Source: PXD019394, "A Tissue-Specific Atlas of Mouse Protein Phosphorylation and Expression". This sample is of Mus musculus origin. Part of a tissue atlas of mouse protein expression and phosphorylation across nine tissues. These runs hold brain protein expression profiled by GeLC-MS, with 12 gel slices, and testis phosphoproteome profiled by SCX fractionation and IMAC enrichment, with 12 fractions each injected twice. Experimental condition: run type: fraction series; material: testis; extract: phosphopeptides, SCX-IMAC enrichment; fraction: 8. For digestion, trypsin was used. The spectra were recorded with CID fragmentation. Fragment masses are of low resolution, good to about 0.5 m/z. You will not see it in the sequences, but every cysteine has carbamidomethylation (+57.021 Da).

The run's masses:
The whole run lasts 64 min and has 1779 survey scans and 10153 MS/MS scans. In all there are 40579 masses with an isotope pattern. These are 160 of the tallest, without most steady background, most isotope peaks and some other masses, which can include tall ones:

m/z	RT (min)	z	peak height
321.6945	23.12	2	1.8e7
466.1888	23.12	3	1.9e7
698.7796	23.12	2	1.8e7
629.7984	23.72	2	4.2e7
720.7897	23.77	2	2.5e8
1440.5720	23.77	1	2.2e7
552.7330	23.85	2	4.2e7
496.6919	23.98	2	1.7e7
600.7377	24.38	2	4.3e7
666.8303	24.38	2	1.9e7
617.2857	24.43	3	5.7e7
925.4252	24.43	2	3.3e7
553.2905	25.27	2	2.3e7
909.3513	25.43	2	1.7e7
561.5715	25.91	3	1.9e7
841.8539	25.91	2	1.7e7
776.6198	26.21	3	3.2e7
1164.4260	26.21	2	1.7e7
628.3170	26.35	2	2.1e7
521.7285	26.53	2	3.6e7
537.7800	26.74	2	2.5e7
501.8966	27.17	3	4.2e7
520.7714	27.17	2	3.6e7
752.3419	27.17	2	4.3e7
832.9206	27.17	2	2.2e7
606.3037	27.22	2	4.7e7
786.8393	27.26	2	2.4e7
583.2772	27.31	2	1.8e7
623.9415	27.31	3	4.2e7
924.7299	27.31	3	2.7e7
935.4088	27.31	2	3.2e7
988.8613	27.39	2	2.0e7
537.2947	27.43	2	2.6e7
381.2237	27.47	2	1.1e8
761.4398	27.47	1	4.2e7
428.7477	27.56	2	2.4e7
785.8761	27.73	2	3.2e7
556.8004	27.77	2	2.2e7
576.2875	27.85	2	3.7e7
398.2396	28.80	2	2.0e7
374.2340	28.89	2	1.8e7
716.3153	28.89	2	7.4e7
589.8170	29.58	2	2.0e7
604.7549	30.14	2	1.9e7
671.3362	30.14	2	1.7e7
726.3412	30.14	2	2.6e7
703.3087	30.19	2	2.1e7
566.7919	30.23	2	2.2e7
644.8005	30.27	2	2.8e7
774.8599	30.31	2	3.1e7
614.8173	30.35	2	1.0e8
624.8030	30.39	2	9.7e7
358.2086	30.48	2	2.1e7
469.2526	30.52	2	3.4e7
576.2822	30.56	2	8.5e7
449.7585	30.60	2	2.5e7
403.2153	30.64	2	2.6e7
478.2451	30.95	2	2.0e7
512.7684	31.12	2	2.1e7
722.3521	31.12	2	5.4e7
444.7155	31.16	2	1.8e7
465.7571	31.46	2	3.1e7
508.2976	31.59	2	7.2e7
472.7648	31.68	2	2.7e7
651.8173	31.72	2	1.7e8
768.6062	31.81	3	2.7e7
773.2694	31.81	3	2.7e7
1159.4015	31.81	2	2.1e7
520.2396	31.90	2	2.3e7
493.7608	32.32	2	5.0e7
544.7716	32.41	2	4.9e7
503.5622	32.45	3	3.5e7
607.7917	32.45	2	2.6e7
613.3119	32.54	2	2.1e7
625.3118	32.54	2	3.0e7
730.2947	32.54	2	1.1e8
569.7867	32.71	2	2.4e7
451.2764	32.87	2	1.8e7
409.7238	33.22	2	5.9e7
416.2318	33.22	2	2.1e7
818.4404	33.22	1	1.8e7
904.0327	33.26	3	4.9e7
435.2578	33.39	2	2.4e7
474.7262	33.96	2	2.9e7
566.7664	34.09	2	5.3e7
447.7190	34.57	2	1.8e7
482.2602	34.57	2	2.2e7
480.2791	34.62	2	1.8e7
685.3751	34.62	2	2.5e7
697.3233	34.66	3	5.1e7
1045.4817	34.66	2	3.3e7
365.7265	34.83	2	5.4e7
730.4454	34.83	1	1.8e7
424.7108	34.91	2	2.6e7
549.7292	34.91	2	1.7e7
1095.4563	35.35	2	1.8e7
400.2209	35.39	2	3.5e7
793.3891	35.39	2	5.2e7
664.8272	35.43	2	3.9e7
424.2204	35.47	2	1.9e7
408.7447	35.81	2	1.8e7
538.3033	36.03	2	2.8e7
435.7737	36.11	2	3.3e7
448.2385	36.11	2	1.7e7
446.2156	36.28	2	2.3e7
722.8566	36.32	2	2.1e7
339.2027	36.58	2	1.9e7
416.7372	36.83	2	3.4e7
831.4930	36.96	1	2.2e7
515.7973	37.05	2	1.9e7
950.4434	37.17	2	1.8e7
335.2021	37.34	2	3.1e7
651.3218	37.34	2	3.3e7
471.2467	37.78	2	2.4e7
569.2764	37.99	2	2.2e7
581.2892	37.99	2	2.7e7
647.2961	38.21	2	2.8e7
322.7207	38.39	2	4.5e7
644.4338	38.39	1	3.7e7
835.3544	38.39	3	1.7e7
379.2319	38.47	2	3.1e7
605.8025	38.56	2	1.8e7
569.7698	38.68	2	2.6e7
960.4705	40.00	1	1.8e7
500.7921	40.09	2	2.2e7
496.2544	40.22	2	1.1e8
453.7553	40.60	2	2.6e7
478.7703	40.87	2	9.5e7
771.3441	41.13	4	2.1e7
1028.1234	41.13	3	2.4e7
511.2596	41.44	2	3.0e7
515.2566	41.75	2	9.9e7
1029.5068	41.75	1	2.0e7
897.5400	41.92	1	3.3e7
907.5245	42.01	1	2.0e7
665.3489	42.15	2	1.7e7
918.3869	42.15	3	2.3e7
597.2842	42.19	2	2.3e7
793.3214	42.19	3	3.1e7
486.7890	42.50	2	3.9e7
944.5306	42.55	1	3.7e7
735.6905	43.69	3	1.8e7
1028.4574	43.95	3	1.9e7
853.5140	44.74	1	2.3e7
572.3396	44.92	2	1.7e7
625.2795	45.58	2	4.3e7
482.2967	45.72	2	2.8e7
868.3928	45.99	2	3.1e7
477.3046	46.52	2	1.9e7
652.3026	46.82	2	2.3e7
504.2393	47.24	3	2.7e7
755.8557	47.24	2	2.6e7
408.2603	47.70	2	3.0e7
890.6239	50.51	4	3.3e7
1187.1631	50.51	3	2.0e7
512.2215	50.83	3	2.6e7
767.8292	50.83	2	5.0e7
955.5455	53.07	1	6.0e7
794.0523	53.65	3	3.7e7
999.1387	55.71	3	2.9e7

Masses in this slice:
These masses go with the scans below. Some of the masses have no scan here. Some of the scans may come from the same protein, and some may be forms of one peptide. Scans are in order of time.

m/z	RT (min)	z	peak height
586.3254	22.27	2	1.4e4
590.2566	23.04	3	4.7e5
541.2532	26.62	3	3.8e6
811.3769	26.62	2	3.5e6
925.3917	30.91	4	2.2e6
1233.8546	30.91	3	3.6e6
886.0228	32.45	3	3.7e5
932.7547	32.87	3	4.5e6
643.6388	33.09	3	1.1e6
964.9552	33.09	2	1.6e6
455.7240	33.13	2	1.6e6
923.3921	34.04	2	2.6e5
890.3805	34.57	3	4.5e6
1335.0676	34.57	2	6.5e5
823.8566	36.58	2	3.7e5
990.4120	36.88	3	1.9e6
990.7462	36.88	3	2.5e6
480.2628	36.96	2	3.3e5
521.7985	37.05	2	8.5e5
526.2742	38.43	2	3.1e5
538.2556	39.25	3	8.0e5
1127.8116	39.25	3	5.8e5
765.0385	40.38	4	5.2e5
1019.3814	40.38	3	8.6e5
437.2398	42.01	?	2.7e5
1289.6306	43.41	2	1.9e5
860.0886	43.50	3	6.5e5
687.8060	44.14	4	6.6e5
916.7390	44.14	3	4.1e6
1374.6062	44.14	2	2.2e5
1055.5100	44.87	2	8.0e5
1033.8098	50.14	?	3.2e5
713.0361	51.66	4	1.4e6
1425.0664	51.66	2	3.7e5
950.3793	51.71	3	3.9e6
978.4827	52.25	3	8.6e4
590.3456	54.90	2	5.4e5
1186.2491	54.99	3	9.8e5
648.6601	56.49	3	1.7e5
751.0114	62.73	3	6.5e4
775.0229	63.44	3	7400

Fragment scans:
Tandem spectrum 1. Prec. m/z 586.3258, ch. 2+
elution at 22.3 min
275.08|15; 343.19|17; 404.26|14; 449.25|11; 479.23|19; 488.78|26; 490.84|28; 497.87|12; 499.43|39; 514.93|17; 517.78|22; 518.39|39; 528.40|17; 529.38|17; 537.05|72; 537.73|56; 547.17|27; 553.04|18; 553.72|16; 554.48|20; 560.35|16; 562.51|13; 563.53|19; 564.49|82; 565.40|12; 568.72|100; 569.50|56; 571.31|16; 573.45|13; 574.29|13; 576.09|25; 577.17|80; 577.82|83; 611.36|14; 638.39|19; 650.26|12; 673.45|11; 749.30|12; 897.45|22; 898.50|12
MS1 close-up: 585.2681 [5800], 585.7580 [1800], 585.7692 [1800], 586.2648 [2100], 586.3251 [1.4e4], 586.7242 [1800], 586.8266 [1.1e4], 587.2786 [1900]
Fragment ions:
- 343.19: y3+ +PAR
- 499.43: y4+ +R
- 897.45: y8+
- 449.25: y8++
- 517.78: y9++ +H
- 275.08: b2+ +HH
- 673.45: b6+
- 611.36: y5-NH3+
- 577.17: parent-H2O++
- 898.50: y8+ iso1
Proposed peptide: HHGLVERPAR
Probability correct: 50%

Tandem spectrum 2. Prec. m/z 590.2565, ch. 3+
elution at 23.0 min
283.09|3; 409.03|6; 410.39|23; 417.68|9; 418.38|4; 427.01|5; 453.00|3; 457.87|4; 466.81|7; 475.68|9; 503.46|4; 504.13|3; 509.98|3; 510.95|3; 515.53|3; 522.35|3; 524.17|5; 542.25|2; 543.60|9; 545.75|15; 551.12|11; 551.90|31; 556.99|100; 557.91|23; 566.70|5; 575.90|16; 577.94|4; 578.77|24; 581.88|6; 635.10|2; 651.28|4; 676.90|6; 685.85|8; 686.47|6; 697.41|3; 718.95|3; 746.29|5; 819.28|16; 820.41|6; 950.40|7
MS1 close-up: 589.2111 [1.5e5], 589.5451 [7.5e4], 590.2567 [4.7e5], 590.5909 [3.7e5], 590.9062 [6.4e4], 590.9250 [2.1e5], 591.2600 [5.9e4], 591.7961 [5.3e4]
Fragment ions:
- 522.35: y4+
- 651.28: y5+ +E
- 819.28: y7+ +PA
- 410.39: y7++
- 685.85: y12++
- 950.40: b9+
- 504.13: y4-H2O+
- 427.01: b9-H3PO4++
- 510.95: b11-H3PO4++
- 475.68: b9++ or b10-H3PO4++
- 551.12: b11-H2O++ or b11-NH3++
- 820.41: y7+ iso1
Proposed peptide: SGSS(ph)PPKQTPAESQCK
Probability correct: 60%
Runners-up: SGS(ph)SPPKQTPAESQCK (confidence 15%); S(ph)GSSPPKQTPAESQCK (confidence 15%)
Too few site-determining ions to place the modification firmly.

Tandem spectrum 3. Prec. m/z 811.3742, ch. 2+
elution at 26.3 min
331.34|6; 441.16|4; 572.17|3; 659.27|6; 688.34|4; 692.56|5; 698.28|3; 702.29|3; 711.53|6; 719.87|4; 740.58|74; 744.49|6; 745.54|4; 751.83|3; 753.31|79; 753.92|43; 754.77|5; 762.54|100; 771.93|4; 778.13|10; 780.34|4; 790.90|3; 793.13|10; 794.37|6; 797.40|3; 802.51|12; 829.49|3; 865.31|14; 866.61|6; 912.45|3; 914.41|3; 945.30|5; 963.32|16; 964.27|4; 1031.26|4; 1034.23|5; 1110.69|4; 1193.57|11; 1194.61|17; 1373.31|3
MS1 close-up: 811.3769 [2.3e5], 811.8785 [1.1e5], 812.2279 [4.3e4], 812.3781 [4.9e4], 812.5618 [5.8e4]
Fragment ions:
- 331.34: y3+ +PSK
- 866.61: y7+
- 963.32: y8+ +P
- 711.53: y12++
- 659.27: b6+
- 912.45: b8+ +PR
- 1110.69: b10+ +PT
- 865.31: y8-H3PO4+
- 1194.61: y11-H3PO4+
- 441.16: b4-H2O+
- 1193.57: b11-H3PO4+
- 762.54: parent-H3PO4++
- 802.51: parent-H2O++
- 964.27: y8+ iso1
Proposed peptide: LSEEAEPRPTT(ph)PSK
Probability correct: 90%

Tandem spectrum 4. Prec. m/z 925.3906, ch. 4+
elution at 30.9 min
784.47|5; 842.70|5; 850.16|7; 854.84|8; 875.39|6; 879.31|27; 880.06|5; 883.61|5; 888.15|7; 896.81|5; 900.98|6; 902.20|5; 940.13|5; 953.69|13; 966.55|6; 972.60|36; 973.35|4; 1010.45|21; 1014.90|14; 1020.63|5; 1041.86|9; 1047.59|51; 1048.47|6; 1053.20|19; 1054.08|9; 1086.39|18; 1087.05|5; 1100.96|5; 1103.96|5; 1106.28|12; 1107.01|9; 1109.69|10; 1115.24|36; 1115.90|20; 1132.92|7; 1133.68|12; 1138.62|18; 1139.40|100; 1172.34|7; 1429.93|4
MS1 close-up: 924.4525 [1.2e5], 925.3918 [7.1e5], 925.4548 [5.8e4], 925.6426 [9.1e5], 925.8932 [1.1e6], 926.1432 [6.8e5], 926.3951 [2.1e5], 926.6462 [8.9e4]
Fragment ions: none
Proposed peptide: unidentified

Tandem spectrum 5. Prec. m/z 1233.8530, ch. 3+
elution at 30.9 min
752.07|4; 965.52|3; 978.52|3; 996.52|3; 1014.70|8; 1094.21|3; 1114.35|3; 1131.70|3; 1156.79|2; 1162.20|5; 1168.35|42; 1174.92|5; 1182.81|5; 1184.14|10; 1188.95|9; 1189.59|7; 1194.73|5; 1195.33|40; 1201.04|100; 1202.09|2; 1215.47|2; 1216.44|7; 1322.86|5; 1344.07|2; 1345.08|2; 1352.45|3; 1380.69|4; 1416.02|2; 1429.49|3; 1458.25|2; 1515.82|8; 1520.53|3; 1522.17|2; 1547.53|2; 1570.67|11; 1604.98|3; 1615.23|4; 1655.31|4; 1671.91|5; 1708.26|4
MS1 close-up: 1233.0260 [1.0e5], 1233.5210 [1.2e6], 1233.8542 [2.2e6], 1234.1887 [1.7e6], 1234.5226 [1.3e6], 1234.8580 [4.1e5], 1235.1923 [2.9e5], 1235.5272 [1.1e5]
Fragment ions:
- 1570.67: y13+
- 1014.70: y18++
- 1352.45: y26++
- 1429.49: y28++ +PG
- 1458.25: y29++ +G
- 1515.82: y30++ +N(deam)
- 1708.26: y34++
- 996.52: b11+
- 1547.53: b32++
- 965.52: y18-H3PO4++
- 1380.69: y28-H3PO4++
- 1201.04: parent-H3PO4+++
Proposed peptide: NAVASVQN(deam)GPGGGTSSSSIGNASKS(ph)DES(ph)GAEETDKSR
Probability correct: 15%
Runners-up: NAVASVQNGPGGGTSSSSIGNASKS(ph)DESGAEETDKS(ph)R isolated at M+1 (confidence 10%); NAVASVQNGPGGGTSSSSIGNASKSDES(ph)GAEETDKS(ph)R isolated at M+1 (confidence 5%); NAVASVQNGPGGGTSSSSIGNAS(ph)KSDESGAEETDKS(ph)R isolated at M+1 (confidence 5%)

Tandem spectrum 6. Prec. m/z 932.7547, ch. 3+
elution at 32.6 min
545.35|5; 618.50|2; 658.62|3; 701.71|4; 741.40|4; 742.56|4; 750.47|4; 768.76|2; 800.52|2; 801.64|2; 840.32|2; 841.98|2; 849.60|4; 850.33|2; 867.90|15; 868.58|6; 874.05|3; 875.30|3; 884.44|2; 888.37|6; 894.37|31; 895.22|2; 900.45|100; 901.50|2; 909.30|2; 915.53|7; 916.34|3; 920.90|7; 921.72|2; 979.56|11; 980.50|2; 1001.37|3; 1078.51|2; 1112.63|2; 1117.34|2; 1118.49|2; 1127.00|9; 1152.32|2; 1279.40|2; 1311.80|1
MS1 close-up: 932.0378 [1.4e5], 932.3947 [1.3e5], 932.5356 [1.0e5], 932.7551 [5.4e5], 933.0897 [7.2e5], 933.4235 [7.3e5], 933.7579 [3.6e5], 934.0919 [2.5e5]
Fragment ions:
- 545.35: y5+
- 658.62: y12++
- 750.47: y14++ +PS
- 849.60: y16++ +PT
- 1152.32: y21++
- 1127.00: b21++
- 800.52: y16-H3PO4++
- 915.53: b9-NH3+
- 1001.37: b10-H3PO4+
- 979.56: b19-H3PO4++
- 867.90: b16++ or b17-H3PO4++
- 900.45: parent-H3PO4+++
- 916.34: b9-NH3+ iso1
Proposed peptide: TGTFSPQRGS(ph)PTPSPRPGS(ph)PVPGSER
Probability correct: 35%
Runners-up: TGTFS(ph)PQRGSPTPSPRPGS(ph)PVPGSER (confidence 20%); TGTFSPQRGSPT(ph)PSPRPGS(ph)PVPGSER (confidence 15%)
Too few site-determining ions to place the modification firmly.

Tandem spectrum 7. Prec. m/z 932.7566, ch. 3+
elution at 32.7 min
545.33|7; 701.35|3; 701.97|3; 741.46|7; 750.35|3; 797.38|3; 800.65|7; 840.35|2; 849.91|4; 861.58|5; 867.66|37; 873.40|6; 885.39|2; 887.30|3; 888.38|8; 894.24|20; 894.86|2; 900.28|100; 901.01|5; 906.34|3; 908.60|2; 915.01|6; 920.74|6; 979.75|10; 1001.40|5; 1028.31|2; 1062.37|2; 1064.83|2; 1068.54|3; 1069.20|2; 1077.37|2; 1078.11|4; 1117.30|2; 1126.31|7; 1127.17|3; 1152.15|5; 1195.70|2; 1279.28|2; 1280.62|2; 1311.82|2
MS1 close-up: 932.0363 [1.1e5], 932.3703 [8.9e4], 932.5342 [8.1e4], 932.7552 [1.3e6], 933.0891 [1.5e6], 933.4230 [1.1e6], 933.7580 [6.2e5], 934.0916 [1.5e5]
Fragment ions:
- 545.33: y5+
- 1062.37: y10+
- 750.35: y14++
- 1152.15: y21++
- 1195.70: y22++ +S
- 1001.40: b10-H3PO4+
- 1280.62: b12-NH3+
- 979.75: b19-H3PO4++
- 867.66: b17-H3PO4++ or b16++
- 900.28: parent-H3PO4+++
Proposed peptide: TGTFSPQRGS(ph)PTPSPRPGS(ph)PVPGSER
Probability correct: 35%
Runners-up: TGTFSPQRGSPT(ph)PSPRPGS(ph)PVPGSER (confidence 25%); TGTFSPQRGS(ph)PTPS(ph)PRPGSPVPGSER (confidence 10%); TGTFS(ph)PQRGSPTPSPRPGS(ph)PVPGSER (confidence 5%)
Too few site-determining ions to place the modification firmly.

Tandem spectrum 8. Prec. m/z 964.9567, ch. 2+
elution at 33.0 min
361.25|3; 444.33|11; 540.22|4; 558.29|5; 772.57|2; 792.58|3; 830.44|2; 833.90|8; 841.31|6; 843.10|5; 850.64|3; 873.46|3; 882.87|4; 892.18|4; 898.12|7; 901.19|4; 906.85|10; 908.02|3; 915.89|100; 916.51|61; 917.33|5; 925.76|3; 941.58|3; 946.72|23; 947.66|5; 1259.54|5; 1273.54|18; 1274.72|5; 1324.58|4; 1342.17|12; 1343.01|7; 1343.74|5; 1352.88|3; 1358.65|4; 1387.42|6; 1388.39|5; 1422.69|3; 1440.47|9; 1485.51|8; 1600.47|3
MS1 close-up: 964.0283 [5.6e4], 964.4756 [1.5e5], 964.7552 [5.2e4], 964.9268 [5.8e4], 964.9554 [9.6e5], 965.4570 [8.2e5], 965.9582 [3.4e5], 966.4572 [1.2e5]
Fragment ions:
- 444.33: y4+
- 772.57: y7+ +SLQ
- 1273.54: y12+
- 1440.47: y13+ +S(ph)
- 841.31: y15++ +IK
- 361.25: b3+ +SCI
- 1485.51: b13+
- 1422.69: y13-H2O+
- 792.58: y15-H3PO4++
- 558.29: b5-H3PO4+
- 1259.54: b12-H3PO4+
- 1387.42: b13-H3PO4+
- 843.10: b16-H3PO4++
- 915.89: parent-H3PO4++
- 1274.72: y12+ iso1
- 1388.39: b13-H3PO4+ iso1
Proposed peptide: SCIKS(ph)PSSTESLQPTVK
Probability correct: 90%

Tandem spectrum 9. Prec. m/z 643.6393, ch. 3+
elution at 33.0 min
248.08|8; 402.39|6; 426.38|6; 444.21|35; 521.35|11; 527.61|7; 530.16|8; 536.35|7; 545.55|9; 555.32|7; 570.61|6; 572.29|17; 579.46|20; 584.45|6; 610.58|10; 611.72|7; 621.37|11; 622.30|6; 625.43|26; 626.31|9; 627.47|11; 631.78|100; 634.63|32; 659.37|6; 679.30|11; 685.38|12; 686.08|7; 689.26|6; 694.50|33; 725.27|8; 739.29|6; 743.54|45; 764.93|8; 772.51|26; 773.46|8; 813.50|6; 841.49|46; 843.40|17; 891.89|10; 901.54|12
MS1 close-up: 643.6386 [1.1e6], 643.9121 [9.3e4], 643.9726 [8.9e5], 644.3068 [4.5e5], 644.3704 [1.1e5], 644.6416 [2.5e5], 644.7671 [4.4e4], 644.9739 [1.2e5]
The same neutral mass as scan 8, at another charge and at about the same time. Shared peaks include that scan's y4+, y7+ and y15++.
Fragment ions:
- 444.21: y4+
- 572.29: y5+ +Q
- 685.38: y6+ +L
- 772.51: y7+ +S
- 901.54: y8+ +E
- 545.55: y10++ +ST
- 841.49: y15++
- 248.08: b2+ +SC
- 579.46: b10++
- 679.30: b12++ +SL
- 743.54: b13++ +Q
- 891.89: b16++ +PTV
- 555.32: y5-NH3+
- 536.35: y10-H2O++
- 530.16: b10-H3PO4++
- 694.50: b13-H3PO4++
- 843.40: b16-H3PO4++
- 725.27: a6+
- 773.46: y7+ iso1
Proposed peptide: SCIKS(ph)PSSTESLQPTVK
Probability correct: 60%
Runners-up: SCIKSPSS(ph)TESLQPTVK (confidence 20%); SCIKSPS(ph)STESLQPTVK (confidence 15%)
Too few site-determining ions to place the modification firmly.

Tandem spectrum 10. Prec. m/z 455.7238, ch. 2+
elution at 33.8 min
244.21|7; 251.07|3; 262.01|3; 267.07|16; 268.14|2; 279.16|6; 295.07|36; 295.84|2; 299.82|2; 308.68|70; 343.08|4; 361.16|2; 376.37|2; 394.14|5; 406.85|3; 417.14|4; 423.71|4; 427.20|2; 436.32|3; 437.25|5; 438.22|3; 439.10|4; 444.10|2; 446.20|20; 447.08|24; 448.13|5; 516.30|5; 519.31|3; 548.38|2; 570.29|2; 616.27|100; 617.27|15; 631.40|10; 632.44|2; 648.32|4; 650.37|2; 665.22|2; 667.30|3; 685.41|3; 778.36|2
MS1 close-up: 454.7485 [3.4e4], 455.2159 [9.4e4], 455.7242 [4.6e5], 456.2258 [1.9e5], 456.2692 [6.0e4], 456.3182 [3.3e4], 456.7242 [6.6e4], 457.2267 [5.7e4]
Fragment ions:
- 244.21: y2+ +PK
- 279.16: b2+ +T(ph)P
- 570.29: b5+ +PPP
- 667.30: b6+ +P
- 251.07: a2+
- 447.08: parent-H2O++
Proposed peptide: T(ph)PPPPPPK
Probability correct: 60%

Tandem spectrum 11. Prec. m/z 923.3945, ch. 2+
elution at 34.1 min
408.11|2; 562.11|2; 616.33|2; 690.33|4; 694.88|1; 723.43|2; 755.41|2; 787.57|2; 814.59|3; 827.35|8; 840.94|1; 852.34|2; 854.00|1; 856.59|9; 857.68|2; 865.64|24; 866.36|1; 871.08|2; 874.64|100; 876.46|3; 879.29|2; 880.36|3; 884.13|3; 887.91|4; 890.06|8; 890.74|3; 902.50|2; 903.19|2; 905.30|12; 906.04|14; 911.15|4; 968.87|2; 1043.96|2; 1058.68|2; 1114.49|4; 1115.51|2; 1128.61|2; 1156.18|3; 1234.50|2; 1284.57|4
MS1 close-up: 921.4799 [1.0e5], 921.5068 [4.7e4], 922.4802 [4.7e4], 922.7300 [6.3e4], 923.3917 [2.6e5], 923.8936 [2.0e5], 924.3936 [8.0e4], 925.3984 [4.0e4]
Fragment ions:
- 690.33: y8+
- 827.35: y9+ +H
- 1114.49: y12+ +SSL
- 906.04: b8+
- 1156.18: b10+ +LH
- 1284.57: b12+ +GA
- 874.64: parent-H3PO4++
Proposed peptide: SSQS(ph)FDSSLHGAGSGVSR
Probability correct: 55%
Runners-up: SSQSFDSS(ph)LHGAGSGVSR (confidence 15%); SSQSFDS(ph)SLHGAGSGVSR (confidence 10%); S(ph)SQSFDSSLHGAGSGVSR (confidence 10%)
Too few site-determining ions to place the modification firmly.

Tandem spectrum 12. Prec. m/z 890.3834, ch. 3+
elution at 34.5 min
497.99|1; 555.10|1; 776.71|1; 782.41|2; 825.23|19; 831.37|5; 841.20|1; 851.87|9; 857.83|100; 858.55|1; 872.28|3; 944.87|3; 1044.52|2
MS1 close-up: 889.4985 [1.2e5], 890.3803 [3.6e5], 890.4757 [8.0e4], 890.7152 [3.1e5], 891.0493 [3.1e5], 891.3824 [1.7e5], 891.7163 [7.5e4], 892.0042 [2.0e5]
Fragment ions:
- 944.87: y16++
- 857.83: parent-H3PO4+++
Proposed peptide: (ac)-S(ph)DQEAKPS(ph)TEDLGDKKEGEYIK
Probability correct: 25%
Runners-up: (ac)-S(ph)DQEAKPST(ph)EDLGDKKEGEYIK (confidence 15%); (ac)-S(ph)DQEAKPSTEDLGDKKEGEY(ph)IK (confidence 15%)
Too few site-determining ions to place the modification firmly.

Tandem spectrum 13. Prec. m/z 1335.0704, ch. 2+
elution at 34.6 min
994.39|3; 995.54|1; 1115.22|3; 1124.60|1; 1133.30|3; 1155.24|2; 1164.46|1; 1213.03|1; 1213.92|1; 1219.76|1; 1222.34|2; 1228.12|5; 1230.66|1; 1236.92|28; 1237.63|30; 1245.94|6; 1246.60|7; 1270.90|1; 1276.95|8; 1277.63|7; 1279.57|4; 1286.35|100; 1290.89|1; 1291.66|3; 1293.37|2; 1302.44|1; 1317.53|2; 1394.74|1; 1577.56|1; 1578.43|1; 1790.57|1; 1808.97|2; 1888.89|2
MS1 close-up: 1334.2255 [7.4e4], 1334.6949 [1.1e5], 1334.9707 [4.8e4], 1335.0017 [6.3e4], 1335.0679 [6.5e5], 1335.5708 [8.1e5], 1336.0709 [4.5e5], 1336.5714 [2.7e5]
Fragment ions:
- 994.39: y8+
- 1279.57: y11+ +LGD
- 1888.89: y16+
- 1577.56: b14-H3PO4+
- 1286.35: parent-H3PO4++
- 995.54: y8+ iso1
- 1578.43: b14-H3PO4+ iso1
Proposed peptide: (ac)-S(ph)DQEAKPS(ph)TEDLGDKKEGEYIK
Probability correct: 55%
Runners-up: (ac)-S(ph)DQEAKPST(ph)EDLGDKKEGEYIK (confidence 30%)
Too few site-determining ions to place the modification firmly.

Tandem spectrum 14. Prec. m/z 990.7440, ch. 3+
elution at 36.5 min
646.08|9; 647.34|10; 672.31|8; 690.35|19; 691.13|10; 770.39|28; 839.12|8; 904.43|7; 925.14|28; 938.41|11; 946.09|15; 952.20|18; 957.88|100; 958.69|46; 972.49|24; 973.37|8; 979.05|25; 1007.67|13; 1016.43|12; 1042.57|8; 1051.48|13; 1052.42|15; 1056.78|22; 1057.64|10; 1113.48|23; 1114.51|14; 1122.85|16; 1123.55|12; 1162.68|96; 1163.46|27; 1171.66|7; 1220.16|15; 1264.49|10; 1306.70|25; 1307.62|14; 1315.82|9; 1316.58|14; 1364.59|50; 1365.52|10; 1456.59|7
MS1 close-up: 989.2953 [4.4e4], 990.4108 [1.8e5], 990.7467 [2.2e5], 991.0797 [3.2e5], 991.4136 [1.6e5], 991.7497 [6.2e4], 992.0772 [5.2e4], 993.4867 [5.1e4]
Fragment ions:
- 770.39: y6+
- 647.34: y10++
- 1056.78: y18++
- 1162.68: y20++ +PD
- 1220.16: y21++ +D
- 1364.59: y24++ +DSS
- 1016.43: b10+
- 1007.67: y18-H3PO4++
- 1315.82: y24-H3PO4++
- 1051.48: b20-H3PO4++
- 646.08: b6+ or y16-H2O+++
- 672.31: y6-H3PO4+ or b13-H2O++
- 957.88: parent-H3PO4+++
Proposed peptide: LQDSSDPDTGSEEEVSSRLS(ph)PPHS(ph)PR isolated at M+1
Probability correct: 50%
Runners-up: LQDSSDPDTGSEEEVSS(ph)RLSPPHS(ph)PR isolated at M+1 (confidence 10%); LQDSSDPDTGSEEEVS(ph)SRLSPPHS(ph)PR isolated at M+1 (confidence 5%); LQDSSDPDTGS(ph)EEEVSSRLSPPHS(ph)PR isolated at M+1 (confidence 5%)
Too few site-determining ions to place the modification firmly.

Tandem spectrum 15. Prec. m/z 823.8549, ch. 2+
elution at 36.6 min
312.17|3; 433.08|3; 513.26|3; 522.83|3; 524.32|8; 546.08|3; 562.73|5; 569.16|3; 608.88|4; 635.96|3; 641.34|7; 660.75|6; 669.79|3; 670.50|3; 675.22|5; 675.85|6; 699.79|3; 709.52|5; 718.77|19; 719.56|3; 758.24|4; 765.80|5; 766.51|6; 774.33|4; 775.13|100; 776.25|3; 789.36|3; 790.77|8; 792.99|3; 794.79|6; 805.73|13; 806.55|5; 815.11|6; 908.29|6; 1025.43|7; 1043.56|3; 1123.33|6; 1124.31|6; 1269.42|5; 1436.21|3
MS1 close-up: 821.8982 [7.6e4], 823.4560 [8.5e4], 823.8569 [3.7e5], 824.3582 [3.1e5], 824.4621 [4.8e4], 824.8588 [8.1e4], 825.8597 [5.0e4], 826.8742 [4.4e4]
Fragment ions:
- 312.17: y2+ +HR
- 641.34: y5+ +PTM
- 1123.33: y9+
- 675.22: y11++ +PE
- 718.77: y12++ +S
- 524.32: b5+
- 1025.43: y9-H3PO4+
- 513.26: y9-H3PO4++
- 669.79: y12-H3PO4++
- 908.29: b9-H3PO4+
- 775.13: parent-H3PO4++
- 1124.31: y9+ iso1
Proposed peptide: LPSPEPSMS(ph)PTMHR
Probability correct: 80%
Runners-up: LPSPEPS(ph)MSPTMHR (confidence 10%)
Too few site-determining ions to place the modification firmly.

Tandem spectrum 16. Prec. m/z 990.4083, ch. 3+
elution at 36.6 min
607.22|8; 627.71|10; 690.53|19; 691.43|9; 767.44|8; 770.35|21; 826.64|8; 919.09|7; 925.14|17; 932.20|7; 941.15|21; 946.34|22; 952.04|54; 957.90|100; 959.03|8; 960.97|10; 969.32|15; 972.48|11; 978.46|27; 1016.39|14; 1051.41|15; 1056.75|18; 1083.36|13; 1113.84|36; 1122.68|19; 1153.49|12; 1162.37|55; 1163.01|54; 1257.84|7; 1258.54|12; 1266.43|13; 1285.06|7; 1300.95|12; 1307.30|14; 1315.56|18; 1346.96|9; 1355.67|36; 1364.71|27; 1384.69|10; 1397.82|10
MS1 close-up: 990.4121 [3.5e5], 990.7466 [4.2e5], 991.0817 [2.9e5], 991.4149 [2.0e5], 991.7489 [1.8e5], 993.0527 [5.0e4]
Fragment ions:
- 770.35: y6+
- 1056.75: y18++
- 1162.37: y20++ +PD
- 1307.30: y23++ +SSD
- 1364.71: y24++ +D
- 1016.39: b10+
- 1266.43: b23++
- 1153.49: y20-H2O++
- 1315.56: y24-H3PO4++
- 1355.67: y24-H2O++
- 1051.41: b20-H3PO4++
- 1300.95: b24-H3PO4++
- 1113.84: y19++ or y20-H3PO4++
- 957.90: parent-H3PO4+++
Proposed peptide: LQDSSDPDTGSEEEVSSRLS(ph)PPHS(ph)PR
Probability correct: 50%
Runners-up: LQDSSDPDTGSEEEVS(ph)SRLSPPHS(ph)PR (confidence 20%); LQDSSDPDTGSEEEVSS(ph)RLSPPHS(ph)PR (confidence 10%); LQDSSDPDTGS(ph)EEEVSSRLSPPHS(ph)PR (confidence 5%)
Too few site-determining ions to place the modification firmly.

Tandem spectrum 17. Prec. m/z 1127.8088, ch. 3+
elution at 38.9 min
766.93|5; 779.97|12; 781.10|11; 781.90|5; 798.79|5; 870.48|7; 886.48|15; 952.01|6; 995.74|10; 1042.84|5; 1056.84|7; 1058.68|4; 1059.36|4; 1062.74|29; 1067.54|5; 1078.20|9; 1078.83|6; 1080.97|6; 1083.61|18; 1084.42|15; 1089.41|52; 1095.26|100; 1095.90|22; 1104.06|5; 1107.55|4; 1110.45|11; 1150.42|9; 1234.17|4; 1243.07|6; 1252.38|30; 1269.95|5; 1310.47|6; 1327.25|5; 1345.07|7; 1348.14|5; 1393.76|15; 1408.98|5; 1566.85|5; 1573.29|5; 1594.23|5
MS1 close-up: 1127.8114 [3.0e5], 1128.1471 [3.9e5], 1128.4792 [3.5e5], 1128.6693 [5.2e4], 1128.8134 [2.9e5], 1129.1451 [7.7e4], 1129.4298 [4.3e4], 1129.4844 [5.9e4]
Fragment ions:
- 779.97: y15++
- 1252.38: y23++
- 1393.76: y26++ +PAD
- 1408.98: b29-H3PO4++
- 1089.41: b12-NH3+ or y21-H3PO4++
- 1095.26: parent-H3PO4+++
Proposed peptide: GGGEGAS(ph)PADARFPEDQTPITNS(ph)PASAGDHVGR
Probability correct: 60%
Runners-up: GGGEGAS(ph)PADARFPEDQTPITNSPAS(ph)AGDHVGR (confidence 15%); GGGEGAS(ph)PADARFPEDQTPIT(ph)NSPASAGDHVGR (confidence 5%); GGGEGAS(ph)PADARFPEDQT(ph)PITNSPASAGDHVGR (confidence 5%)
Too few site-determining ions to place the modification firmly.

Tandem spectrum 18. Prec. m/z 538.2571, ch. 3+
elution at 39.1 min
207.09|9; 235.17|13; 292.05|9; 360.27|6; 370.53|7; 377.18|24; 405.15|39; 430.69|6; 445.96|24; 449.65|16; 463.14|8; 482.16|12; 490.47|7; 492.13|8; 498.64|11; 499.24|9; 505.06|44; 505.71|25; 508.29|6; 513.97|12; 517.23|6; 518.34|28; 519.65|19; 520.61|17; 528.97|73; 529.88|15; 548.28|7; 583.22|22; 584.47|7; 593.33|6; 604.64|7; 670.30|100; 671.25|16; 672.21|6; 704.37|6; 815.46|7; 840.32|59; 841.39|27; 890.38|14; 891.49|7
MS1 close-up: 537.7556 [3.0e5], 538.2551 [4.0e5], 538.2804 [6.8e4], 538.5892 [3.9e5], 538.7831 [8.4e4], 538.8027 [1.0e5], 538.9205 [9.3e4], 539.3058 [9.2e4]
Fragment ions:
- 405.15: y3+ +MVR
- 518.34: y4+ +L
- 463.14: b7++
- 498.64: b8++ +A
- 548.28: b9++ +V
- 604.64: b10++ +L
- 670.30: b11++ +M
- 528.97: y9-H2O++
- 449.65: b8-H3PO4++
- 505.71: parent-H3PO4+++
Proposed peptide: S(ph)QSREEQAVLMVR
Probability correct: 60%
Runners-up: SQS(ph)REEQAVLMVR (confidence 30%)
Too few site-determining ions to place the modification firmly.

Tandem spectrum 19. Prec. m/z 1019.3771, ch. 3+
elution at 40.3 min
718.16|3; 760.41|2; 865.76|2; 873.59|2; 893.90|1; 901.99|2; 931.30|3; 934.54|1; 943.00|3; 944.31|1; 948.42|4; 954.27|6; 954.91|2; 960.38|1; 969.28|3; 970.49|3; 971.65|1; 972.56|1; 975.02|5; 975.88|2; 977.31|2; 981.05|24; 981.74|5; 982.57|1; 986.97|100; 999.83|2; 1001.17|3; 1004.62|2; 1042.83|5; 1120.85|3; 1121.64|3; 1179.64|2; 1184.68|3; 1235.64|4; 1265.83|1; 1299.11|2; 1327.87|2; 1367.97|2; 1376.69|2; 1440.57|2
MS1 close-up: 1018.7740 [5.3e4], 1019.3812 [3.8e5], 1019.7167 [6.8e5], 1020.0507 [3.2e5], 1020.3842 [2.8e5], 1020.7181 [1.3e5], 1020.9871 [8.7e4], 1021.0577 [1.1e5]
Fragment ions:
- 1042.83: y17++
- 1120.85: y18++ +R
- 1235.64: y20++ +ND
- 1376.69: y22++ +S(ph)D
- 865.76: b13++
- 1184.68: b19++
- 1327.87: y22-H3PO4++
- 718.16: b6-H3PO4+
- 954.27: b7-H2O+
- 986.97: parent-H3PO4+++
Proposed peptide: S(ph)HS(ph)DNDRPNCSWNTQYSSAYYTSR
Probability correct: 95%

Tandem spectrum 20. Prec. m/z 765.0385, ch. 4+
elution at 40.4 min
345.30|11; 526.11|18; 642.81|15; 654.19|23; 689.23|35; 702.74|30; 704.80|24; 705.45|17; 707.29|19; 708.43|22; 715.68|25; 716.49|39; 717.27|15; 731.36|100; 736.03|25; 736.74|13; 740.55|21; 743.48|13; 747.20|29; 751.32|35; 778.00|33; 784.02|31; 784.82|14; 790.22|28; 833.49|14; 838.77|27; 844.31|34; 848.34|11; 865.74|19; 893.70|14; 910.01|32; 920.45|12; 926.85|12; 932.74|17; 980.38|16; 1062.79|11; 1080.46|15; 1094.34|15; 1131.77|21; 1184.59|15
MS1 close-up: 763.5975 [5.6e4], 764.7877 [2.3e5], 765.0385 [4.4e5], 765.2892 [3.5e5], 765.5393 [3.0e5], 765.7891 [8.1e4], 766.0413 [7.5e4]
Fragment ions:
- 526.11: y4+
- 689.23: y5+ +Y
- 345.30: y5++
- 736.03: b6+
- 715.68: b11++
- 865.74: b13++ +WN
- 980.38: b15++ +TQ
- 708.43: b16+++ +Y
- 1184.59: b19++ +SSA
- 790.22: b19+++
- 844.31: b20+++ +Y
- 848.34: y14-H3PO4++
- 740.55: parent-H3PO4++++
Proposed peptide: S(ph)HSDNDRPNCS(ph)WNTQYSSAYYTSR isolated at M+1
Probability correct: 35%
Runners-up: SHS(ph)DNDRPNCS(ph)WNTQYSSAYYTSR isolated at M+1 (confidence 30%); S(ph)HS(ph)DNDRPNCSWNTQYSSAYYTSR isolated at M+1 (confidence 10%)
Too few site-determining ions to place the modification firmly.

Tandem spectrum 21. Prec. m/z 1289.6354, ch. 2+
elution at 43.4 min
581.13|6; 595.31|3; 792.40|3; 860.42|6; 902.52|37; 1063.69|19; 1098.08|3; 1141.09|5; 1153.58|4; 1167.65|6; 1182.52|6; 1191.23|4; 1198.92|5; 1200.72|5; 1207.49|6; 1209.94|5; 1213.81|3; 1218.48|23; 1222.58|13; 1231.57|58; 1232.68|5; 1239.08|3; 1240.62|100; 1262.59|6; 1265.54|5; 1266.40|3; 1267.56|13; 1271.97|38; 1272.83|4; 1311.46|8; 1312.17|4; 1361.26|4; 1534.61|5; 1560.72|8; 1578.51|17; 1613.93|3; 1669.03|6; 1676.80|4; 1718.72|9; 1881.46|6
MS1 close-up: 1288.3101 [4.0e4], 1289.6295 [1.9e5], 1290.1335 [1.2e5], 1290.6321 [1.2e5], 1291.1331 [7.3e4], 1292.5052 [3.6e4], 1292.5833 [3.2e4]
Fragment ions:
- 902.52: y9+
- 1267.56: y12+ +PTS(ph)
- 1534.61: y15+ +PGI
- 1718.72: y17+ +PS
- 860.42: b9+
- 1311.46: b14+
- 1676.80: b17+ +PTS(ph)
- 1578.51: b17-H3PO4+
- 1167.65: b25-H3PO4++
- 1240.62: parent-H3PO4++
Proposed peptide: NTGVSSASRPSPGIPTS(ph)PSNLSSGLK
Probability correct: 85%

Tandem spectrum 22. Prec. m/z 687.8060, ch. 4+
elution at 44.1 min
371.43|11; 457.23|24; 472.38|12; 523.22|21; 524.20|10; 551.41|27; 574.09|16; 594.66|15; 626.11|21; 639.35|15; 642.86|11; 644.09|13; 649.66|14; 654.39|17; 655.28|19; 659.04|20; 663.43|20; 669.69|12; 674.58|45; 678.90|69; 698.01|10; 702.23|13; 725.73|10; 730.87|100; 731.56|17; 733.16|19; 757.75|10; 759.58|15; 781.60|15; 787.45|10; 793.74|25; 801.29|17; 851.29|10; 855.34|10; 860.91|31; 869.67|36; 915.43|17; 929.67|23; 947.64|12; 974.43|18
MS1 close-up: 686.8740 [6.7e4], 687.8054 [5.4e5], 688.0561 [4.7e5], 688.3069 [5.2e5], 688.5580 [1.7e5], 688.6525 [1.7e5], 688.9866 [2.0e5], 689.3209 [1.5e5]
Fragment ions:
- 472.38: y4+
- 733.16: y13++
- 869.67: y16++ +GSE
- 947.64: y18++ +GV
- 702.23: y20+++ +PL
- 855.34: b7+
- 642.86: b12++
- 730.87: b20+++
- 371.43: y3+ or b6++
- 663.43: parent-H3PO4++++
Proposed peptide: GRS(ph)PS(ph)PLGVGSETFREEGGESTPVR
Probability correct: 85%

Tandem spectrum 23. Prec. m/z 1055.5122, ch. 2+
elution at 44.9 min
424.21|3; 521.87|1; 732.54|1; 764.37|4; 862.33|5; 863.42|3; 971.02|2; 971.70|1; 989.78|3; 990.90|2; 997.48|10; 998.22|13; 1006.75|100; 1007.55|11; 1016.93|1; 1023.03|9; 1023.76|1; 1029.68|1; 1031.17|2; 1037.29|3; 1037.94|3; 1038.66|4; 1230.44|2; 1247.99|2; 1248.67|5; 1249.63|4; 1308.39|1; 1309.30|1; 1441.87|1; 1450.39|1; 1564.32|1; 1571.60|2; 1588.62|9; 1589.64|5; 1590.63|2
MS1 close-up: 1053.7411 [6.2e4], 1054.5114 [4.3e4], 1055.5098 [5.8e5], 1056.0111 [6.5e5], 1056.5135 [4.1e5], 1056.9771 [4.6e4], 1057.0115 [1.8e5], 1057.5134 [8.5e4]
Fragment ions:
- 1248.67: y12+
- 1588.62: y15+ +PQD
- 862.33: b7+
- 424.21: b4-H3PO4+
- 764.37: b7-H3PO4+
- 1006.75: parent-H3PO4++
- 1249.63: y12+ iso1
- 1589.64: y15+ iso1
Proposed peptide: VRVS(ph)PQDANSLMANGTLTR
Probability correct: 60%

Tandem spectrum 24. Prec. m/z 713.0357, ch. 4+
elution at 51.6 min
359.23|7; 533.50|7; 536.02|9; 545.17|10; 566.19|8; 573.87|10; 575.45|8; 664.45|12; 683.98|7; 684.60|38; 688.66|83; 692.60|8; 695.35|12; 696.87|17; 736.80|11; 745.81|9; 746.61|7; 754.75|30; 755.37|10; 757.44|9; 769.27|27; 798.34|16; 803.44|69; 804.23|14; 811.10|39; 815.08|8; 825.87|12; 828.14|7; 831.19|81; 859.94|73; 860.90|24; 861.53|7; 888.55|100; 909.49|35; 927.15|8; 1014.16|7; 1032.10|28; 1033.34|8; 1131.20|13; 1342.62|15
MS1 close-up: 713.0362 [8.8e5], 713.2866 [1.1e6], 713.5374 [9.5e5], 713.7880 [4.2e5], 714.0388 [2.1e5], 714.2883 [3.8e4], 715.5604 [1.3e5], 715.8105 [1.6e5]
Fragment ions:
- 664.45: y10++
- 745.81: y11++ +Y
- 803.44: y12++ +D
- 536.02: y12+++
- 859.94: y13++ +L
- 909.49: y14++ +V
- 831.19: y19+++
- 888.55: y21+++ +GD
- 545.17: b5+
- 1032.10: b9+
- 1131.20: b10+ +V
- 566.19: b10++
- 696.87: y11-H3PO4++
- 736.80: y11-H2O++
- 811.10: y13-H3PO4++
- 798.34: y19-H3PO4+++
- 1014.16: b9-H2O+
- 927.15: b16-H3PO4++
- 573.87: y13+++ or y14-H3PO4+++
- 688.66: parent-H3PO4++++
Proposed peptide: ADGDWDDQEVLDYFS(ph)DKES(ph)AKQK
Probability correct: 60%
Runners-up: ADGDWDDQEVLDY(ph)FSDKES(ph)AKQK (confidence 15%); ADGDWDDQEVLDY(ph)FS(ph)DKESAKQK (confidence 15%)
Too few site-determining ions to place the modification firmly.

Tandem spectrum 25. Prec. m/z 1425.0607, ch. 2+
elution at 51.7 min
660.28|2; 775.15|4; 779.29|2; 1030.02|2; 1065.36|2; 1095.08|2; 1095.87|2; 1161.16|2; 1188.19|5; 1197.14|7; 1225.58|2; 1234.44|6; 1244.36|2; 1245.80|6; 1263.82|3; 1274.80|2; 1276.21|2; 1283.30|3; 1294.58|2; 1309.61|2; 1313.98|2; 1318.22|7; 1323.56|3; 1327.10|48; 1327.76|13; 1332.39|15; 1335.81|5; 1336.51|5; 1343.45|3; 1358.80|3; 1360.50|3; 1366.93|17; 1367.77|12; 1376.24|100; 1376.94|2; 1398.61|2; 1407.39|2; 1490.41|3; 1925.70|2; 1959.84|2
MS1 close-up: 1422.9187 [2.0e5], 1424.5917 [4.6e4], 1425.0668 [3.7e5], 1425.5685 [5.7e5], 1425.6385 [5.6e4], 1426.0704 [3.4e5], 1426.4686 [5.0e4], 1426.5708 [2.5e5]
Fragment ions:
- 1327.10: y10+
- 1490.41: y11+ +Y
- 1245.80: y19++
- 1332.39: y21++ +GD
- 775.15: b7+
- 1244.36: b11+
- 1197.14: y19-H3PO4++
- 1294.58: y20-H2O++
- 1376.24: parent-H3PO4++
Proposed peptide: ADGDWDDQEVLDYFS(ph)DKES(ph)AKQK
Probability correct: 65%
Runners-up: ADGDWDDQEVLDY(ph)FS(ph)DKESAKQK (confidence 15%); ADGDWDDQEVLDY(ph)FSDKES(ph)AKQK (confidence 10%)
Too few site-determining ions to place the modification firmly.

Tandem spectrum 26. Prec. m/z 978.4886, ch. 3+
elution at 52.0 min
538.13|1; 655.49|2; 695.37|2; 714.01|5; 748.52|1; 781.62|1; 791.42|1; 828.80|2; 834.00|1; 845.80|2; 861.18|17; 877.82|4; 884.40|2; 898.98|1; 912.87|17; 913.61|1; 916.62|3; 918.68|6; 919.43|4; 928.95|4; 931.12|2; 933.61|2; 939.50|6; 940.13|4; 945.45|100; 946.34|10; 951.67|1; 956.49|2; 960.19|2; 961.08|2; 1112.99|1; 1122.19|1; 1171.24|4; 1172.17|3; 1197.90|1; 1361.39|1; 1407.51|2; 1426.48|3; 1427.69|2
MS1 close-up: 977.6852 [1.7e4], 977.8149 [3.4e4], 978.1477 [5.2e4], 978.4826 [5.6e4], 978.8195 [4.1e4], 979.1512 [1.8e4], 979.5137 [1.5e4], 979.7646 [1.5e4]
Fragment ions:
- 933.61: y9+
- 714.01: y14++
- 1171.24: y22++
- 861.18: y25+++ +PAA
- 1407.51: b14-H3PO4+
- 945.45: parent-H3PO4+++
Proposed peptide: ALS(ph)PAAPRPSRGPS(ph)PGPELAATPASIFR isolated at M+2
Probability correct: 60%
Runners-up: ALSPAAPRPS(ph)RGPS(ph)PGPELAATPASIFR isolated at M+2 (confidence 5%); ALS(ph)PAAPRPS(ph)RGPSPGPELAATPASIFR isolated at M+2 (confidence 5%)
Too few site-determining ions to place the modification firmly.

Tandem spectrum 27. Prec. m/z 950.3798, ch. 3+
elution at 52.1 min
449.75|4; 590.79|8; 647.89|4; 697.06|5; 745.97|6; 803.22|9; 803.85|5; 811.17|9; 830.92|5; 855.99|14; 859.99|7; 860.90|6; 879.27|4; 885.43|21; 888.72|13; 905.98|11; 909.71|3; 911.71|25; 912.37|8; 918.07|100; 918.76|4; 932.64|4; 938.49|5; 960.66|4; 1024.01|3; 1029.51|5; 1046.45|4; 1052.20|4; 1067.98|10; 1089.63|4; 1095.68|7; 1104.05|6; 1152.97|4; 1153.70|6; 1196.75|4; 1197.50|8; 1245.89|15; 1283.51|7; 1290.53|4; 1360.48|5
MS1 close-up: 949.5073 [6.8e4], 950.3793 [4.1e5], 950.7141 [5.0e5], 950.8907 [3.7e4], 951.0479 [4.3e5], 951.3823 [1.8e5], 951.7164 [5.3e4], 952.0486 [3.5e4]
Fragment ions:
- 449.75: y7++
- 590.79: y9++ +S(ph)D
- 745.97: y11++ +YF
- 803.22: y12++ +D
- 859.99: y13++ +L
- 1095.68: y17++
- 1152.97: y18++ +D
- 1245.89: y19++ +W
- 888.72: y21+++ +GD
- 918.76: b15++
- 697.06: y11-H3PO4++
- 811.17: y13-H3PO4++
- 1046.45: y17-H3PO4++
- 1104.05: y18-H3PO4++
- 855.99: y21-H3PO4+++
- 885.43: b8-H2O+
- 918.07: parent-H3PO4+++
Proposed peptide: ADGDWDDQEVLDYFS(ph)DKES(ph)AKQK
Probability correct: 75%
Runners-up: ADGDWDDQEVLDY(ph)FSDKES(ph)AKQK (confidence 10%)
Too few site-determining ions to place the modification firmly.

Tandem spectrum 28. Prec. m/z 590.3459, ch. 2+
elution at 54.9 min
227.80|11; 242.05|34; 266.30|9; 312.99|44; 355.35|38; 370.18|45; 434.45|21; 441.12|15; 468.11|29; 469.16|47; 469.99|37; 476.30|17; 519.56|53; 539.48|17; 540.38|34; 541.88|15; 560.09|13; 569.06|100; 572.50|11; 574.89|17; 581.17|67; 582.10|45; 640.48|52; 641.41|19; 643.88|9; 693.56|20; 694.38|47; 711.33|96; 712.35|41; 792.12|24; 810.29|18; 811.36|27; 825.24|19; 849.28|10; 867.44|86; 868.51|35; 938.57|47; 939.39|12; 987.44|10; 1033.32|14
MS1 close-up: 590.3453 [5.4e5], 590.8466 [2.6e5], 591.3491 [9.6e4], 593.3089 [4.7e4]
Fragment ions:
- 355.35: y3+ +AHK
- 468.11: y4+ +L
- 539.48: y5+ +A
- 640.48: y6+ +T
- 711.33: y7+ +A
- 810.29: y8+ +V
- 867.44: y9+ +G
- 434.45: y9++
- 938.57: y10+ +A
- 519.56: y11++ +V
- 242.05: b2+ +(carb)-VV
- 312.99: b3+ +A
- 370.18: b4+ +G
- 469.16: b5+ +V
- 540.38: b6+ +A
- 825.24: b9+ +TAL
- 1033.32: b11+ +AH
- 441.12: a5+
- 694.38: b8-H2O+ or y7-NH3+
- 581.17: parent-H2O++
- 868.51: y9+ iso1
- 939.39: y10+ iso1
Proposed peptide: (carb)-VVAGVATALAHK
Probability correct: 90%

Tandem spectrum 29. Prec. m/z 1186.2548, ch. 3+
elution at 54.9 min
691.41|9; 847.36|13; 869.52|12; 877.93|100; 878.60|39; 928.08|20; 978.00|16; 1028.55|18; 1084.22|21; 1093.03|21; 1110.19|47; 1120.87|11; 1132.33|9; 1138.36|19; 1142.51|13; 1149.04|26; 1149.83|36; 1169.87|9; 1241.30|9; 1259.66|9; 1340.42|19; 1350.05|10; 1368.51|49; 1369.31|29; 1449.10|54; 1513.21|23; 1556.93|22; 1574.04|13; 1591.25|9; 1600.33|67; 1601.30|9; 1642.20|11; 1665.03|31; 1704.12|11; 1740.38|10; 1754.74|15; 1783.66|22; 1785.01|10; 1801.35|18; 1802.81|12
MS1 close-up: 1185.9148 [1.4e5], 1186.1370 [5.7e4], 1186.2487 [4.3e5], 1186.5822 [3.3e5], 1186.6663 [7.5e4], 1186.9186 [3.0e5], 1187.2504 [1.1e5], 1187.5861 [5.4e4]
Fragment ions:
- 847.36: y8+
- 1754.74: y16+
- 877.93: y16++
- 978.00: y18++ +TV
- 1028.55: y19++ +T
- 1149.04: y21++ +IQ
- 1340.42: y25++
- 1368.51: y26++ +G
- 1449.10: y27++ +C
- 1513.21: y28++ +E
- 1556.93: y29++ +S
- 1600.33: y30++ +S
- 1665.03: y31++ +E
- 1110.19: y31+++
- 1259.66: b12+
- 1142.51: b11-H2O+
Proposed peptide: NIESSECGPSVVIQTTVPFGVQHLEASEADVQK isolated at M+1
Probability correct: 90%

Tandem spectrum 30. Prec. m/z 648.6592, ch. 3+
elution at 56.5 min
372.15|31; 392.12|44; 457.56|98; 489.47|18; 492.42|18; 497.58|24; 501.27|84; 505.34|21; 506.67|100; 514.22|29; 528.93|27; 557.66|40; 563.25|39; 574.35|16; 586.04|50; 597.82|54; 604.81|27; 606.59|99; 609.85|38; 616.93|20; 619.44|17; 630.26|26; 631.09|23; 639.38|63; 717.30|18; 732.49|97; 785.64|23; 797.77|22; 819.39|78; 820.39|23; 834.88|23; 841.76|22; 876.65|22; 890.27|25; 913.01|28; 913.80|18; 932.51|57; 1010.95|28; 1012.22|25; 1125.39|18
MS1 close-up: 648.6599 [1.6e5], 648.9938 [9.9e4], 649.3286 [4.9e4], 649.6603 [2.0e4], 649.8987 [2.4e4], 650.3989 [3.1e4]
Fragment ions:
- 732.49: y6+
- 819.39: y7+ +S
- 932.51: y8+ +I
- 1012.22: b9+
- 506.67: b9++
- 1125.39: b10+ +I
- 563.25: b10++
- 785.64: b14++
- 834.88: b15++ +V
- 514.22: b10-H3PO4++
- 557.66: b11-H3PO4++
- 597.82: b11-H2O++
- 457.56: b8++ or b9-H3PO4++
- 606.59: b11++ or b12-H3PO4++
- 820.39: y7+ iso1
Proposed peptide: RASSCS(ph)LAVISPFLVEK
Probability correct: 35%
Runners-up: RASS(ph)CSLAVISPFLVEK (confidence 25%); RAS(ph)SCSLAVISPFLVEK (confidence 25%)
Too few site-determining ions to place the modification firmly.

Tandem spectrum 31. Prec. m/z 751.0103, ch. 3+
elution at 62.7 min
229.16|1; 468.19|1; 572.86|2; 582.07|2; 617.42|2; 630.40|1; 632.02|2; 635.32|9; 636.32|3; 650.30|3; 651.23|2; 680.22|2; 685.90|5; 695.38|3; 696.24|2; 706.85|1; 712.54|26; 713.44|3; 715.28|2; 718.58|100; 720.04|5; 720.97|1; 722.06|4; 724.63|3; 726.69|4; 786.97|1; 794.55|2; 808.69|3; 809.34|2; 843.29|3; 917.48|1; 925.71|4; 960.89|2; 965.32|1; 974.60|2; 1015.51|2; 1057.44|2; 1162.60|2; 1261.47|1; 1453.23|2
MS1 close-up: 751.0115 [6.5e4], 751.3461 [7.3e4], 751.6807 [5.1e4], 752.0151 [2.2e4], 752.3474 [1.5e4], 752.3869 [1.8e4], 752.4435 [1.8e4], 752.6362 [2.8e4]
Fragment ions:
- 635.32: y5+
- 1015.51: b9+
- 1162.60: b10+ +F
- 582.07: b10++
- 650.30: y6-H3PO4+
- 917.48: b9-H3PO4+
- 960.89: b17-H3PO4++
- 718.58: parent-H3PO4+++
- 636.32: y5+ iso1
Proposed peptide: HS(ph)PSALQDVFVELLS(ph)PHSK
Probability correct: 70%
Runners-up: HSPS(ph)ALQDVFVELLS(ph)PHSK (confidence 25%)
Too few site-determining ions to place the modification firmly.

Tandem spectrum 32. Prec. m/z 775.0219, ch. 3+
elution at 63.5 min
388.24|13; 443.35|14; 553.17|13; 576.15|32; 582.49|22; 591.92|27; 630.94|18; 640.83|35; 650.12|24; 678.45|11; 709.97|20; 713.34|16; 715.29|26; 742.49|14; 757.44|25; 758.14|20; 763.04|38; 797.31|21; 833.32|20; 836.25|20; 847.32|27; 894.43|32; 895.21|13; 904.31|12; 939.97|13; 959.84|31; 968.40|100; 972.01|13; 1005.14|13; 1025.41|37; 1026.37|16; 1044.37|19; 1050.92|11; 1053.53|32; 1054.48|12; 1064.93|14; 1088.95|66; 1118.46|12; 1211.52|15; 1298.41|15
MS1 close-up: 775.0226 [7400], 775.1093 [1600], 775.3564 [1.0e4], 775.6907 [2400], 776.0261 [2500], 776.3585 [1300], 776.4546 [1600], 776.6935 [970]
Fragment ions:
- 388.24: y4+
- 894.43: y8+
- 1025.41: y9+ +M
- 1211.52: y11+ +SV
- 1298.41: b11+
- 650.12: b11++
- 715.29: b12++ +M
- 797.31: b13++ +Y
- 847.32: b14++ +T
- 904.31: b15++ +I
- 968.40: b16++ +E
- 1053.53: b18++ +AV
- 1088.95: b19++ +A
- 713.34: y7-H2O+
- 443.35: b8-H3PO4++
- 640.83: b11-H2O++
- 1044.37: b18-H2O++
- 959.84: b16-H2O++ or b16-NH3++
- 742.49: parent-H3PO4+++
- 1026.37: y9+ iso1
Proposed peptide: RQSSES(ph)DIESVMYTIEAVAK
Probability correct: 40%
Runners-up: RQSS(ph)ESDIESVMYTIEAVAK (confidence 30%); RQS(ph)SESDIESVMYTIEAVAK (confidence 25%)
Too few site-determining ions to place the modification firmly.

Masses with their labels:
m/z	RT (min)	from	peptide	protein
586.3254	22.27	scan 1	HHGLVERPAR (only a guess)	Crtc3, if the peptide is right
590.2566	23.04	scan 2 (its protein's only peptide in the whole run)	SGSS(ph)PPKQTPAESQCK (site uncertain)	Ankrd50 (rests on one peptide)
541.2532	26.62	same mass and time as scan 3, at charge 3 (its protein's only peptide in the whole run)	LSEEAEPRPTT(ph)PSK	Stk10 (rests on one peptide)
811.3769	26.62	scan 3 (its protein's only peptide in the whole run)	LSEEAEPRPTT(ph)PSK	Stk10 (rests on one peptide)
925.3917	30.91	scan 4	no label	-
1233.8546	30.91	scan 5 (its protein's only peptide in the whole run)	NAVASVQN(deam)GPGGGTSSSSIGNASKS(ph)DES(ph)GAEETDKSR (only a guess)	Thoc2, if the peptide is right (rests on one peptide)
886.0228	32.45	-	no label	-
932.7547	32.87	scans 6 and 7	TGTFSPQRGS(ph)PTPSPRPGS(ph)PVPGSER (only a guess)	Gas2l1, if the peptide is right
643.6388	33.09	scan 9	SCIKS(ph)PSSTESLQPTVK (site uncertain)	Znf318
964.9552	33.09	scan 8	SCIKS(ph)PSSTESLQPTVK	Znf318
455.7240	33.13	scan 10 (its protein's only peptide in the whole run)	T(ph)PPPPPPK (uncertain)	Ryr1 (or a close relative), if the peptide is right (rests on one peptide)
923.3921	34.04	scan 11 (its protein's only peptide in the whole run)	SSQS(ph)FDSSLHGAGSGVSR (site uncertain)	Slain1 (rests on one peptide)
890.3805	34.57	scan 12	(ac)-S(ph)DQEAKPS(ph)TEDLGDKKEGEYIK (only a guess)	Sumo1, if the peptide is right
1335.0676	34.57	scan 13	(ac)-S(ph)DQEAKPS(ph)TEDLGDKKEGEYIK (site uncertain)	Sumo1
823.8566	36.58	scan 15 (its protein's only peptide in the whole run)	LPSPEPSMS(ph)PTMHR (site uncertain)	Ccp110 (rests on one peptide)
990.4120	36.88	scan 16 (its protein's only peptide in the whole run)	LQDSSDPDTGSEEEVSSRLS(ph)PPHS(ph)PR (site uncertain)	Arhgef2 (rests on one peptide)
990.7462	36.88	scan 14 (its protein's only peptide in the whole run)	LQDSSDPDTGSEEEVSSRLS(ph)PPHS(ph)PR isolated at M+1 (uncertain)	Arhgef2, if the peptide is right (rests on one peptide)
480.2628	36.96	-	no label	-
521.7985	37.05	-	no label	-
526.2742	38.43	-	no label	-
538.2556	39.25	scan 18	S(ph)QSREEQAVLMVR (site uncertain)	Gas2l1
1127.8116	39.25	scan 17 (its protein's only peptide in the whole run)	GGGEGAS(ph)PADARFPEDQTPITNS(ph)PASAGDHVGR (site uncertain)	Ccdc13 (rests on one peptide)
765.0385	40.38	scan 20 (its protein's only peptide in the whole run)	S(ph)HSDNDRPNCS(ph)WNTQYSSAYYTSR isolated at M+1 (only a guess)	Srsf10, if the peptide is right (rests on one peptide)
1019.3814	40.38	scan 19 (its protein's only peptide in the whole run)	S(ph)HS(ph)DNDRPNCSWNTQYSSAYYTSR	Srsf10 (rests on one peptide)
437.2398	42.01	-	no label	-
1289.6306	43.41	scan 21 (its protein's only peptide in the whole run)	NTGVSSASRPSPGIPTS(ph)PSNLSSGLK	Rprd2 (rests on one peptide)
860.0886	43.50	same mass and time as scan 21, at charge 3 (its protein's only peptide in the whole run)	NTGVSSASRPSPGIPTS(ph)PSNLSSGLK	Rprd2 (rests on one peptide)
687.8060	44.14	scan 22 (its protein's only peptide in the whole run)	GRS(ph)PS(ph)PLGVGSETFREEGGESTPVR	Mtcl1 (rests on one peptide)
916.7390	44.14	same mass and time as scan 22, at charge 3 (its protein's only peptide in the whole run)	GRS(ph)PS(ph)PLGVGSETFREEGGESTPVR	Mtcl1 (rests on one peptide)
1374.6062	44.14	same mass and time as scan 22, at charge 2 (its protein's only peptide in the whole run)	GRS(ph)PS(ph)PLGVGSETFREEGGESTPVR	Mtcl1 (rests on one peptide)
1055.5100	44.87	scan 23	VRVS(ph)PQDANSLMANGTLTR (uncertain)	Ctnnd1, if the peptide is right
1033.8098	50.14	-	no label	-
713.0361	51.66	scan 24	ADGDWDDQEVLDYFS(ph)DKES(ph)AKQK (site uncertain)	Bclaf1
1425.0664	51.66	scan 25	ADGDWDDQEVLDYFS(ph)DKES(ph)AKQK (site uncertain)	Bclaf1
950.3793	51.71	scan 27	ADGDWDDQEVLDYFS(ph)DKES(ph)AKQK (site uncertain)	Bclaf1
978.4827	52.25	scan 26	ALS(ph)PAAPRPSRGPS(ph)PGPELAATPASIFR isolated at M+2 (uncertain)	Gas2l1, if the peptide is right
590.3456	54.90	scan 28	(carb)-VVAGVATALAHK	Hbb-b1 (or a close relative)
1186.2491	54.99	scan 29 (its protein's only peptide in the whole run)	NIESSECGPSVVIQTTVPFGVQHLEASEADVQK isolated at M+1	Rnls (rests on one peptide)
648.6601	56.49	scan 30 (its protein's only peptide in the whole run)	RASSCS(ph)LAVISPFLVEK (site uncertain)	Ripk2 (rests on one peptide)
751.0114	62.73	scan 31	HS(ph)PSALQDVFVELLS(ph)PHSK (site uncertain)	Baz1a
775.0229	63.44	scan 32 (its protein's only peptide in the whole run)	RQSSES(ph)DIESVMYTIEAVAK (site uncertain)	Bbx (rests on one peptide)